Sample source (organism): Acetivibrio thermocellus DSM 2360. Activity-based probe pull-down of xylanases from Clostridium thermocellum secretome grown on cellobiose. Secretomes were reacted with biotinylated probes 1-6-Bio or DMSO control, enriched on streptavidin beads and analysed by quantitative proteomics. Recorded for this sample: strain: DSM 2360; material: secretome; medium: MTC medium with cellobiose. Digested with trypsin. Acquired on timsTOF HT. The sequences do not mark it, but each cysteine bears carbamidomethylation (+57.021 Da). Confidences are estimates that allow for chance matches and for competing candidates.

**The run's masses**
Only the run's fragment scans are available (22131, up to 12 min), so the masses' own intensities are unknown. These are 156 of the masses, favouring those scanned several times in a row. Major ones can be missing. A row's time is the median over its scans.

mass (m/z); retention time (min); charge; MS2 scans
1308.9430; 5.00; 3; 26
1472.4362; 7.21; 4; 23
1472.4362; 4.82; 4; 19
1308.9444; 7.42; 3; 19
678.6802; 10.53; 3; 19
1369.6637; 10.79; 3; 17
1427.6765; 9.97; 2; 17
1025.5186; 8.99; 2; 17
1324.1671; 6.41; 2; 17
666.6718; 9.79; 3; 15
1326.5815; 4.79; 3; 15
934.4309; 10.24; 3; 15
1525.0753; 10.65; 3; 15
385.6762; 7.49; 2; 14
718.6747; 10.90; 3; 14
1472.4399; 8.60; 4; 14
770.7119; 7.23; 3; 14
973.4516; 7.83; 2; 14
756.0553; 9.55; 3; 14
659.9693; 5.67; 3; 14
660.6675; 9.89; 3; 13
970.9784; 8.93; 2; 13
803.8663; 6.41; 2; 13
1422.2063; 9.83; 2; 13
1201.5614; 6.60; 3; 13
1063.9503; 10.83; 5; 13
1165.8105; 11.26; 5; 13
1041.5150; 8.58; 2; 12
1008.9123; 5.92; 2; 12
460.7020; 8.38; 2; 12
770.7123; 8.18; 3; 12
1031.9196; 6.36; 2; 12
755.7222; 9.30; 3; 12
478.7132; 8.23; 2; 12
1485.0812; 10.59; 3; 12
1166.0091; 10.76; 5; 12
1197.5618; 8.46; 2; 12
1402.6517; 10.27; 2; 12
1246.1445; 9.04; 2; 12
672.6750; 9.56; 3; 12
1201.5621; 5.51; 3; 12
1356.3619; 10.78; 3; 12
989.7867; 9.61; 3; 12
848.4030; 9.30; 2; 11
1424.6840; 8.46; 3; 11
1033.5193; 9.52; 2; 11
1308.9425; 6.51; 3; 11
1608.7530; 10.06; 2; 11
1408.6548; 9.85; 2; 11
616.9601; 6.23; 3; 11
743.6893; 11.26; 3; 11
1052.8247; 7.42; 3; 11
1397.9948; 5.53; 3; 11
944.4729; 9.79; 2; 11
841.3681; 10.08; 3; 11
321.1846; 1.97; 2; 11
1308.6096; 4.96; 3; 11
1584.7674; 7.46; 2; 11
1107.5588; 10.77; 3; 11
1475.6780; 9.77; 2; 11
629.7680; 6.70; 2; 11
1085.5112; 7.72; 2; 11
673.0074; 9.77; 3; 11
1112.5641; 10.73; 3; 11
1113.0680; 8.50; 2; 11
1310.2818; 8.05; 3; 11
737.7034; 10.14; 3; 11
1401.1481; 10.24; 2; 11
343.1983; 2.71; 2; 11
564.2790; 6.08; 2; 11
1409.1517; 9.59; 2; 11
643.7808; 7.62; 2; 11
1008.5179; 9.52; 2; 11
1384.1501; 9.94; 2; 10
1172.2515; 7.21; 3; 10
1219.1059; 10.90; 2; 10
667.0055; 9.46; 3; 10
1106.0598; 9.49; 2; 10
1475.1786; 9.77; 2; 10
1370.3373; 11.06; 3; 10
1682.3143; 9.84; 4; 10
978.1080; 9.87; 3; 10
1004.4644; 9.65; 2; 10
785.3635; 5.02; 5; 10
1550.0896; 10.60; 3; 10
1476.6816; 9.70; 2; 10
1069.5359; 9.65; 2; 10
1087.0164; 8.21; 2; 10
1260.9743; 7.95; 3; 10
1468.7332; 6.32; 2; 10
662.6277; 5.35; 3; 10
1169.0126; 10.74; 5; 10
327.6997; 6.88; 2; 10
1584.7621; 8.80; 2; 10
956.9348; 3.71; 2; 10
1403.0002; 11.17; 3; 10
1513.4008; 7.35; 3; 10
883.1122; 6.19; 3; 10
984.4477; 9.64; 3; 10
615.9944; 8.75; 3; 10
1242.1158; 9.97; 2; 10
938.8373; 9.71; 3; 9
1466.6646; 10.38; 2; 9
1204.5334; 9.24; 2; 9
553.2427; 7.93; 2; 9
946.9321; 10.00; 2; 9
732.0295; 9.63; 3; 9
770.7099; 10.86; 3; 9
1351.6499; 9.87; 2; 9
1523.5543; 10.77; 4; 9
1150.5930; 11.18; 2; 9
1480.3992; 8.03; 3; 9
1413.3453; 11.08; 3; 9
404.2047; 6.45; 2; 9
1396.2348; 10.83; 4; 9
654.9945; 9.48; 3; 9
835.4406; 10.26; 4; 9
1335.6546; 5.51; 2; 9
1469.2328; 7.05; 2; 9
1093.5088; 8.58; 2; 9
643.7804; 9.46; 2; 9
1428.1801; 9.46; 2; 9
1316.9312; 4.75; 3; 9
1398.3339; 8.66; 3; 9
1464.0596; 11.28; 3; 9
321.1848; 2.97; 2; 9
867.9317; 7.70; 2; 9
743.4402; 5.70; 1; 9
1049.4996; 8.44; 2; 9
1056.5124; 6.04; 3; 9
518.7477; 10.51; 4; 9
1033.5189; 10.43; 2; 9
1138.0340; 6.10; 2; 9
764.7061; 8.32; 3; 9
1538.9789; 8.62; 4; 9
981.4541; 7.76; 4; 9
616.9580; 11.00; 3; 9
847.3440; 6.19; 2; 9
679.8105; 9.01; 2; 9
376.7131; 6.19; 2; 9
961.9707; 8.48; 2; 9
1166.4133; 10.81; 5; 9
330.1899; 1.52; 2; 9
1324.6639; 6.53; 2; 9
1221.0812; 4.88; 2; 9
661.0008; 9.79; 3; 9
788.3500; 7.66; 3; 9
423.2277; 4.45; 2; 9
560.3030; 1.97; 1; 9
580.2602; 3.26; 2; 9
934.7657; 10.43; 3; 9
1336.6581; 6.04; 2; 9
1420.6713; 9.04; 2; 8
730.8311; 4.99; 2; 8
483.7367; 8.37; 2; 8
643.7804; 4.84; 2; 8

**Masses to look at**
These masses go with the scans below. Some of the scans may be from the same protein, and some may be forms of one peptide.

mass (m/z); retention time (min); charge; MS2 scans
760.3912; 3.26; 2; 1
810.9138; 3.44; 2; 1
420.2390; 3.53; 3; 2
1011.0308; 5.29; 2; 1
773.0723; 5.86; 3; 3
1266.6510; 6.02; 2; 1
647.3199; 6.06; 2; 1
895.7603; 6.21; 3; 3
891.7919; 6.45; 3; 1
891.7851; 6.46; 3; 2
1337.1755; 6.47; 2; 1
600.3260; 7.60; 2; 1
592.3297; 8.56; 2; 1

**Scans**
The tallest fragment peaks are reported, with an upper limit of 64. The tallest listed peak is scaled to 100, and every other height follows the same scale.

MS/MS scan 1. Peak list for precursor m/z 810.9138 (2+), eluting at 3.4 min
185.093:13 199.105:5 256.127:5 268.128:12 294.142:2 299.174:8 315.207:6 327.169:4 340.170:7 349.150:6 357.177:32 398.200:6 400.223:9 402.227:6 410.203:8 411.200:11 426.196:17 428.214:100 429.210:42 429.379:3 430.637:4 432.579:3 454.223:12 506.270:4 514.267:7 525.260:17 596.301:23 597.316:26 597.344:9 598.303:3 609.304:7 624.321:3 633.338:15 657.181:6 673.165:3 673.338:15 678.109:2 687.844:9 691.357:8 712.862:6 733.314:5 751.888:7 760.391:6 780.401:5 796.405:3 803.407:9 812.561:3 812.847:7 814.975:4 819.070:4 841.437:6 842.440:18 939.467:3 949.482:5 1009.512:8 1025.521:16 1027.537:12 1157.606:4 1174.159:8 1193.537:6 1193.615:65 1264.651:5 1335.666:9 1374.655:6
Matched peaks:
y8 841.437
y10 +PS 1025.521
y12 +PA 1193.615
y12^2 597.316
y13 +A 1264.651
y14 +A 1335.666
y16^2 +PS 760.391
b2 +TP 199.105
b4 +SA 357.177
b5 +A 428.214
b6 +P 525.260
b7 +A 596.301
b9 +PS 780.401
y13-NH3^2 624.321
y16-NH3^2 751.888
b3-H2O 268.128
b5-H2O 410.203
b12-H2O 1027.537
internal PS 185.093
internal PSA 256.127
internal PAQE 426.196
Peptide matches:
1) TPSAAPAPSPAPAQETK - 99%

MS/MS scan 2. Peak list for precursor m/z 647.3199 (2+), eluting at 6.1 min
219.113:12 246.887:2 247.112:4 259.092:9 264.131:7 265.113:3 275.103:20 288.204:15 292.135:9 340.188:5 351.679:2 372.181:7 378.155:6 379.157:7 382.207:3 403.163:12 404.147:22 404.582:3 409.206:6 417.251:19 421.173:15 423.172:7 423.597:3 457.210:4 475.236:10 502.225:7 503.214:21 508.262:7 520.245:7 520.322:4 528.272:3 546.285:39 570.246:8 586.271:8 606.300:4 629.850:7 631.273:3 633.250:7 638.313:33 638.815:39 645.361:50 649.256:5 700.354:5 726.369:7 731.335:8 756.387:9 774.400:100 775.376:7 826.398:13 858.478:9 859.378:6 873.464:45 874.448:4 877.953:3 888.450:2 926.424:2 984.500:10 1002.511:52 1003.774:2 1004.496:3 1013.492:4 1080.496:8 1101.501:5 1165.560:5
Matched peaks:
y2 +IR 288.204
y3 +E 417.251
y4 +E 546.285
y5 +V 645.361
y6 +E 774.400
y7 +V 873.464
y8 +E 1002.511
y9 +Y 1165.560
b2 +QY 292.135
b3 +E 421.173
b4 +V 520.245
y4-H2O 528.272
y6-H2O 756.387
y8-H2O 984.500
b2-NH3 275.103
b3-H2O 403.163
b3-NH3 404.147
b4-H2O 502.225
b4-NH3 503.214
b5-H2O 631.273
b6-NH3 731.335
b7-H2O 859.378
b9-H2O 1101.501
a2 264.131
p-H2O^2 638.313
p-NH3^2 638.815
internal EE 259.092
Peptide matches:
1) QYEVEVEEIR - 99%

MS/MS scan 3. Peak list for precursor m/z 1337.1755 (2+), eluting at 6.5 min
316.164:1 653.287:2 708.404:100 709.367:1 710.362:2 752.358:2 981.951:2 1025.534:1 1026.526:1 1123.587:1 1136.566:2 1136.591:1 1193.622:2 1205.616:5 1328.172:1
Matched peaks:
y10 1025.534
y12 +PA 1193.622
y23^2 1123.587
b7 653.287
b8 +V 752.358
b12-H2O 1136.566
p-H2O^2 1328.172
Peptide matches:
1) [Delta:H(2)C(2)]-DGASAPQVTLSTPSAAPAPSPAPAQETK - 30%

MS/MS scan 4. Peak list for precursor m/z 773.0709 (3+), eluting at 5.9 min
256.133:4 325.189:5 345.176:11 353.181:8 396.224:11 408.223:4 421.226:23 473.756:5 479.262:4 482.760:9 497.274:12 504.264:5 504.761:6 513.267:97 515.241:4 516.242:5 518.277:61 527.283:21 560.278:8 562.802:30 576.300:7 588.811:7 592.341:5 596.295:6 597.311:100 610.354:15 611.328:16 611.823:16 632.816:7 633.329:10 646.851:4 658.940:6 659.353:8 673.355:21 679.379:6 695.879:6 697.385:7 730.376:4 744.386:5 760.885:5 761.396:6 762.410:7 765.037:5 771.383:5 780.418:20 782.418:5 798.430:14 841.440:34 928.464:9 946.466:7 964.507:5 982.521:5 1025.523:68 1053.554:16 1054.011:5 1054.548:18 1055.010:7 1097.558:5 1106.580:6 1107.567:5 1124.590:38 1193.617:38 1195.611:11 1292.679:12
Compared with scan 1, the neutral mass is about 696.38 Da heavier. Shared peaks include scan 1's y8, y10, y12 and y12^2. Shifted by that mass: that scan's b4 to 1053.554 (b11 here), b5 to 1124.590 (b12 here), b7 to 1292.679 (b14 here).
Matched peaks:
y5 576.300
y6 +P 673.355
y7 +A 744.386
y8 +P 841.440
y8^2 421.226
y9 +S 928.464
y10 +P 1025.523
y10^2 513.267
y12 +PA 1193.617
y12^2 597.311
b4 396.224
b5 +T 497.274
b6 +L 610.354
b7 +S 697.385
b8 +T 798.430
b10 +PS 982.521
b11 +A 1053.554
b12 +A 1124.590
b14 +PA 1292.679
y10-H2O^2 504.264
y10-NH3^2 504.761
y14-H2O^2 659.353
b5-H2O 479.262
b6-H2O 592.341
b7-H2O 679.379
b8-H2O 780.418
b10-H2O 964.507
b12-H2O 1106.580
b12-NH3 1107.567
internal PQV 325.189
internal PAPS 353.181
b11 isotope 1054.548
Peptide matches:
1) APQVTLSTPSAAPAPSPAPAQETK - 98%

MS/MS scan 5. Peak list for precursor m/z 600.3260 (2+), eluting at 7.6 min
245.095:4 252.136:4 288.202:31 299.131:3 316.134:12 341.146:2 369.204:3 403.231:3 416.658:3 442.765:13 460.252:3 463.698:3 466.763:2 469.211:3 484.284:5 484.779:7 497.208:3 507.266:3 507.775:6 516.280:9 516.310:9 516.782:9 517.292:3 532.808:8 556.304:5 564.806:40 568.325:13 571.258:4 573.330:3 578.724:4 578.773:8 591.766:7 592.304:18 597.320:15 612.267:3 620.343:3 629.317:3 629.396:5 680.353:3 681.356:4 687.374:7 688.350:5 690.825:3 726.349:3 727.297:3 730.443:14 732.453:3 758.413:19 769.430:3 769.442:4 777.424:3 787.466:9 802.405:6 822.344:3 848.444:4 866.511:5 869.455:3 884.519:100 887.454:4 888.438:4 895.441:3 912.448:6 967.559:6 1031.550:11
Matched peaks:
y2 +IR 288.202
y3 +D 403.231
y4 +L 516.310
y5 +I 629.396
y6 +T 730.443
y7 +G 787.466
y8 +P 884.519
y8^2 442.765
y9 +M[Oxidation] 1031.550
y9^2 516.280
y10^2 +P 564.806
b3 +APM[Oxidation] 316.134
b6 +PGT 571.258
b9 +ILD 912.448
y8-H2O 866.511
y9-CH4SO 967.559
y9-CH4SO^2 484.284
y10-CH4SO^2 532.808
b3-CH4SO 252.136
b7-CH4SO 620.343
b9-CH4SO 848.444
p-CH4SO^2 568.325
internal PM[Oxidation] 245.095
internal PGTILD 597.320
y9^2 isotope 516.782
Peptide matches:
1) APM[Oxidation]PGTILDIR - 99%

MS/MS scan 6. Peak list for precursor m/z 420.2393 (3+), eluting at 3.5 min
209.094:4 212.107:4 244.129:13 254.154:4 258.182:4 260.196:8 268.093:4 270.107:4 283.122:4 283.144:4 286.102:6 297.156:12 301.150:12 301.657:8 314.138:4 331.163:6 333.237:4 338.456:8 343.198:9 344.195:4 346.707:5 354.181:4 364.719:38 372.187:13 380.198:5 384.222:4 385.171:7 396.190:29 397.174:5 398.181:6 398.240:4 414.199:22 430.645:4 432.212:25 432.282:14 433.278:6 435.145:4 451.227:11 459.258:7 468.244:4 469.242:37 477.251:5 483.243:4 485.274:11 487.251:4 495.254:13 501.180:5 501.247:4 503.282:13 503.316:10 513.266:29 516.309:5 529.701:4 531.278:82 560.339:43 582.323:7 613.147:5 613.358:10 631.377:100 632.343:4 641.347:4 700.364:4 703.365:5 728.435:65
Matched peaks:
y2 +IK 260.196
y4 +TA 432.282
y5 +A 503.316
y6 +G 560.339
y7 +A 631.377
y8 +P 728.435
y8^2 364.719
b2 +KD 244.129
b3 +S 331.163
b4 +T 432.212
b5 +V 531.278
y7-H2O 613.358
b3-NH3 314.138
b4-H2O 414.199
b5-H2O 513.266
a5 503.282
internal PAGA 297.156
internal AGAT 301.150
internal PAGATA 469.242
Peptide matches:
1) KDSTVPAGATAIK - 99%

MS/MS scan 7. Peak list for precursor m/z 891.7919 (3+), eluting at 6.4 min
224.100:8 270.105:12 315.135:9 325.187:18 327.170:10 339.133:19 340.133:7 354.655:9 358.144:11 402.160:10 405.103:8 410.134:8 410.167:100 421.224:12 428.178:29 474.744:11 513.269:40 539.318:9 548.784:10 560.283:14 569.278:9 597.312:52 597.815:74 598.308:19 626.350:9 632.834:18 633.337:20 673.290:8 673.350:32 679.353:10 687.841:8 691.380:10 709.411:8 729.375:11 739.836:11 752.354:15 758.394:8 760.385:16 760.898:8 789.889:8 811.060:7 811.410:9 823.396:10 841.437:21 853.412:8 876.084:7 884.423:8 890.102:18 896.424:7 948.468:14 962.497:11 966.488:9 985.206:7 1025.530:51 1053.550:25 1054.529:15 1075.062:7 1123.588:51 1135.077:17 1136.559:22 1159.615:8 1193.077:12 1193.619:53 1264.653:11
Matched peaks:
y6 673.350
y8 +PA 841.437
y8^2 421.224
y10 +PS 1025.530
y10^2 513.269
y11^2 +A 548.784
y12 +P 1193.619
y12^2 597.312
y13 +A 1264.653
y13^2 632.834
y16^2 +PSA 760.385
y22^2 1075.062
y23^2 +P 1123.588
b3 +[Delta:H(2)C(2)]-DGA 270.105
b5 +SA 428.178
b8 +PQV 752.354
b9 +T 853.412
b10 +L 966.488
b4-H2O 339.133
b5-H2O 410.167
b10-H2O 948.468
b12-H2O 1136.559
internal PQV 325.187
internal PQVTL 539.318
internal PQVTLS 626.350
y12^2 isotope 597.815
y13^2 isotope 633.337
Peptide matches:
1) [Delta:H(2)C(2)]-DGASAPQVTLSTPSAAPAPSPAPAQETK - 30%

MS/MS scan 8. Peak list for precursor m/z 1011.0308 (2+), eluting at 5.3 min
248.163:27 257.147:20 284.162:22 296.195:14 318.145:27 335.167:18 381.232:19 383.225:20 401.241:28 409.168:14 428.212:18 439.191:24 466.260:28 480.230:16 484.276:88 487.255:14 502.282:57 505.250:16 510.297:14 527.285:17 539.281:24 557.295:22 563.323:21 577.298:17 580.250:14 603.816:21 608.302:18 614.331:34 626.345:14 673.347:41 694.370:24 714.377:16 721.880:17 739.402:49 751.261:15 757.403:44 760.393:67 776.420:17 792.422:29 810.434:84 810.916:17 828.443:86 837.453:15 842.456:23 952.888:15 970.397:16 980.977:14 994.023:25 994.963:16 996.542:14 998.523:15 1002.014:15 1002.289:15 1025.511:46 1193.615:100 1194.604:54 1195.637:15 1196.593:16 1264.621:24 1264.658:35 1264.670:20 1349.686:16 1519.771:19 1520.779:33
Relative to scan 4, the neutral mass is about 296.14 Da lighter. Recurring here: scan 4's y6, y10 and y12. Shifted by that mass: scan 4's b7 to 401.241 (b4 here), b8 to 502.282 (b5 here), b11 to 757.403 (b8 here), b12 to 828.443 (b9 here), b14 to 996.542 (b11 here).
Matched peaks:
y2 +TK 248.163
y6 673.347
y10 1025.511
y12 +PA 1193.615
y13 +A 1264.658
y16 +PSA 1519.771
y16^2 760.393
y17^2 +T 810.916
b4 401.241
b5 +T 502.282
b8 +PSA 757.403
b9 +A 828.443
b11 +PA 996.542
y4-H2O 487.255
b3-H2O 296.195
b4-H2O 383.225
b5-H2O 484.276
b8-H2O 739.402
b9-H2O 810.434
p-H2O^2 1002.014
y16 isotope 1520.779
Peptide matches:
1) VTLSTPSAAPAPSPAPAQETK - 90%

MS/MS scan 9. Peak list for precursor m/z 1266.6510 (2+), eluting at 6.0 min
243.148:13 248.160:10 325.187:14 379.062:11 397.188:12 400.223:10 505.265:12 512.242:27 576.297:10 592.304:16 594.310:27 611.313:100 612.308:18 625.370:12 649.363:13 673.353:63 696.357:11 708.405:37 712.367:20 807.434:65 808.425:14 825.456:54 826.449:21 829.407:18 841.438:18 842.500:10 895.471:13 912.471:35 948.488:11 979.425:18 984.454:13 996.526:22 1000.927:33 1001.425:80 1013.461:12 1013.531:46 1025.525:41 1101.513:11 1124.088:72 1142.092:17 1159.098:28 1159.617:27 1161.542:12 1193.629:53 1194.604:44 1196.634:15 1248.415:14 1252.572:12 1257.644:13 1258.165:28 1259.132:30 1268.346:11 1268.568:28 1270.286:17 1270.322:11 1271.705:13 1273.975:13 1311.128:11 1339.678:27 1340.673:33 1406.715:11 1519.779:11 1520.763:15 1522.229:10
Compared with scan 4, this peptide measures about 215.10 Da heavier. The peaks in common include scan 4's y5, y6, y8, y10 and y12. Shifted by that mass: scan 4's b4 to 611.313 (b7 here), b5 to 712.367 (b8 here), b6 to 825.456 (b9 here), b7 to 912.471 (b10 here), b8 to 1013.531 (b11 here).
Matched peaks:
y2 +TK 248.160
y4 +QE 505.265
y5 +A 576.297
y6 +P 673.353
y8 +PA 841.438
y10 +PS 1025.525
y12 +PA 1193.629
y16 1519.779
y24^2 1159.098
b6 512.242
b7 +V 611.313
b8 +T 712.367
b9 +L 825.456
b10 +S 912.471
b11 +T 1013.531
b15 1339.678
b9-H2O 807.434
b9-NH3 808.425
p-H2O^2 1257.644
internal PQV 325.187
b15 isotope 1340.673
Peptide matches:
1) GASAPQVTLSTPSAAPAPSPAPAQETK - 99%

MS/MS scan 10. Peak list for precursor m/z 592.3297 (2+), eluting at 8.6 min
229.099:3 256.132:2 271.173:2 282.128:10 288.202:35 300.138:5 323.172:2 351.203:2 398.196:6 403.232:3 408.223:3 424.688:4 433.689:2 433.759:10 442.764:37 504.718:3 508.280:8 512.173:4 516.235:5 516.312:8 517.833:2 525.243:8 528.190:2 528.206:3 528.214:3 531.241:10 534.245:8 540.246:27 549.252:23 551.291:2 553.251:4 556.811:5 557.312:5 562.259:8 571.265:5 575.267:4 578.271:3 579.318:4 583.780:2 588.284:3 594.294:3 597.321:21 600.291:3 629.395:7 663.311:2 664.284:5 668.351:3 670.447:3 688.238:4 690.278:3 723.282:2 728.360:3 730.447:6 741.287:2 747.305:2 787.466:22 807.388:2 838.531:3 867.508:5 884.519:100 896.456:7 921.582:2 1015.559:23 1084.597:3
Compared with scan 5, this peptide measures about 15.99 Da lighter. Recurring here: scan 5's y2, y3, y4, y5, y6, y7, y8 and y8^2. Moved by the same mass, divided by the ion's charge: that scan's b3 to 300.138, b9 to 896.456, y9 to 1015.559, y9^2 to 508.280, y10^2 to 556.811.
Matched peaks:
y2 +IR 288.202
y3 +D 403.232
y4 +L 516.312
y5 +I 629.395
y6 +T 730.447
y7 +G 787.466
y8 +P 884.519
y8^2 442.764
y9 +M 1015.559
y9^2 508.280
y10^2 +P 556.811
b3 +APM 300.138
b7 668.351
b9 +LD 896.456
y2-NH3 271.173
y8-H2O^2 433.759
b3-H2O 282.128
internal PM 229.099
internal PGTILD 597.321
y10^2 isotope 557.312
Peptide matches:
1) APMPGTILDIR - 99%

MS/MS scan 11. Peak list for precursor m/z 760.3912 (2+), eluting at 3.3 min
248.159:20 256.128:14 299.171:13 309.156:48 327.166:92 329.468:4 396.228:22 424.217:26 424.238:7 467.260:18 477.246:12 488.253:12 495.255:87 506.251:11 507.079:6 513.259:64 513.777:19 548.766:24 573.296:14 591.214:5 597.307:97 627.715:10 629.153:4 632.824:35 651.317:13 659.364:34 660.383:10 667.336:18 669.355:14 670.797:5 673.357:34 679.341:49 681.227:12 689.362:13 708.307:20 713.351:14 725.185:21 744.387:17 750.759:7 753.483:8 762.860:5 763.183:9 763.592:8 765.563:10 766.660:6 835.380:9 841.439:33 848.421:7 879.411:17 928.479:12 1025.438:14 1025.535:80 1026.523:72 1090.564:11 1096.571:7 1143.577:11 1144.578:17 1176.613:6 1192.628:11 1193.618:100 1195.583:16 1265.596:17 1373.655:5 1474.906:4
Relative to scan 1, this peptide measures about 101.05 Da lighter. Shared peaks include that scan's y8, y10, y12 and y12^2. Shifted by that mass: scan 1's b4 to 256.128 (b3 here), b5 to 327.166 (b4 here), b6 to 424.217 (b5 here), b7 to 495.255 (b6 here), b9 to 679.341 (b8 here).
Matched peaks:
y2 +TK 248.159
y6 673.357
y7 +A 744.387
y8 +P 841.439
y9 +S 928.479
y10 +P 1025.535
y10^2 513.259
y11 +A 1096.571
y12 +P 1193.618
y12^2 597.307
y13^2 +A 632.824
b3 +PSA 256.128
b4 +A 327.166
b5 +P 424.217
b6 +A 495.255
b8 +PS 679.341
b13 1143.577
b15 +ET 1373.655
b4-H2O 309.156
b6-H2O 477.246
a4 299.171
a6 467.260
Peptide matches:
1) PSAAPAPSPAPAQETK - 99%

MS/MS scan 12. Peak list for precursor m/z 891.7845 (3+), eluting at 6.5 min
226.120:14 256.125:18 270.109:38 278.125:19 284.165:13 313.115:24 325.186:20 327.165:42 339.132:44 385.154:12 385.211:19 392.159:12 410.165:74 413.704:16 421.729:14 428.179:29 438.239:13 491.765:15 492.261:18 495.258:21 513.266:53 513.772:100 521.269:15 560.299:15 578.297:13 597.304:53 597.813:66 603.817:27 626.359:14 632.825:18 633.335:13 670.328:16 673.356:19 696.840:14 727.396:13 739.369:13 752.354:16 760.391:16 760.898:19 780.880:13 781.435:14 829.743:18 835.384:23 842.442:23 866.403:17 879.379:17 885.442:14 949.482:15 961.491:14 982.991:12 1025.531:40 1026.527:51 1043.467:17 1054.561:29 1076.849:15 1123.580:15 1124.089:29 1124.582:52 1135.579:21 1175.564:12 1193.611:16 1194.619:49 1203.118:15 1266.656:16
Matched peaks:
y6 673.356
y10 1025.531
y10^2 513.266
y12 +PA 1193.611
y12^2 597.304
y13^2 +A 632.825
y16^2 +PSA 760.391
y20^2 961.491
y23^2 +PQV 1123.580
y27^2 1266.656
b3 +[Delta:H(2)C(2)]-DGA 270.109
b5 +SA 428.179
b8 +PQV 752.354
b4-H2O 339.132
b5-H2O 410.165
b9-H2O 835.384
b10-NH3 949.482
internal PQV 325.186
internal ASAP 327.165
internal PSAAPA 495.258
internal PAPSPA 521.269
y16^2 isotope 760.898
y23^2 isotope 1124.089
y23^2 2nd isotope 1124.582
Peptide matches:
1) [Delta:H(2)C(2)]-DGASAPQVTLSTPSAAPAPSPAPAQETK - 35%

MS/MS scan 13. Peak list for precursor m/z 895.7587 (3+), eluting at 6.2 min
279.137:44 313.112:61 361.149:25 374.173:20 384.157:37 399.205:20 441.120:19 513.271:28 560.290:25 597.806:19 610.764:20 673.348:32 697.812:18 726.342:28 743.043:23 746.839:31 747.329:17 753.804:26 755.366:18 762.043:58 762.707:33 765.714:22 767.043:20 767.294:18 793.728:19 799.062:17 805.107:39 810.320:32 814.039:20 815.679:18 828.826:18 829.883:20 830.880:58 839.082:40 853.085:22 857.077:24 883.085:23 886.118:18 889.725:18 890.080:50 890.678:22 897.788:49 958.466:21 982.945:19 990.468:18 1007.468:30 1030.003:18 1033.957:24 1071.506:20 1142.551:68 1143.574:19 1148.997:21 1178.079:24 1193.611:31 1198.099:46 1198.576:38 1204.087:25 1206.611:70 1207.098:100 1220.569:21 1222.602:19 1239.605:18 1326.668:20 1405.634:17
Matched peaks: none
Peptide matches: no peptide assigned

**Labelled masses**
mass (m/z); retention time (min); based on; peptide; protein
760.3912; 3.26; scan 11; PSAAPAPSPAPAQETK; Biotin/lipoyl attachment domain-containing protein (A3DDA6)
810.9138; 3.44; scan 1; TPSAAPAPSPAPAQETK; Biotin/lipoyl attachment domain-containing protein (A3DDA6)
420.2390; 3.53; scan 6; KDSTVPAGATAIK; Biotin/lipoyl attachment domain-containing protein (A3DDA6)
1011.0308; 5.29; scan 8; VTLSTPSAAPAPSPAPAQETK; Biotin/lipoyl attachment domain-containing protein (A3DDA6)
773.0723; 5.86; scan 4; APQVTLSTPSAAPAPSPAPAQETK; Biotin/lipoyl attachment domain-containing protein (A3DDA6)
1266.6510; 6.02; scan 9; GASAPQVTLSTPSAAPAPSPAPAQETK; Biotin/lipoyl attachment domain-containing protein (A3DDA6)
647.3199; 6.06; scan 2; QYEVEVEEIR; Biotin/lipoyl attachment domain-containing protein (A3DDA6)
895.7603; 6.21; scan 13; unknown; -
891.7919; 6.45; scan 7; [Delta:H(2)C(2)]-DGASAPQVTLSTPSAAPAPSPAPAQETK (only a guess); Biotin/lipoyl attachment domain-containing protein (A3DDA6), if the peptide is right
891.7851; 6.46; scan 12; [Delta:H(2)C(2)]-DGASAPQVTLSTPSAAPAPSPAPAQETK (only a guess); Biotin/lipoyl attachment domain-containing protein (A3DDA6), if the peptide is right
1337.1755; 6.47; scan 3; [Delta:H(2)C(2)]-DGASAPQVTLSTPSAAPAPSPAPAQETK (only a guess); Biotin/lipoyl attachment domain-containing protein (A3DDA6), if the peptide is right
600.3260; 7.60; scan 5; APM[Oxidation]PGTILDIR; Biotin/lipoyl attachment domain-containing protein (A3DDA6)
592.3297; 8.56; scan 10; APMPGTILDIR; Biotin/lipoyl attachment domain-containing protein (A3DDA6)

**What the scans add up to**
- Scans 1, 2, 4, 5, 6, 8, 9, 10 and 11: 8 peptides of Biotin/lipoyl attachment domain-containing protein (Cthe_0700, A3DDA6). These scans cover residues 12-21, 23-49 and 55-78 of its 132 residues. Scans 3, 7 and 12 may belong here too.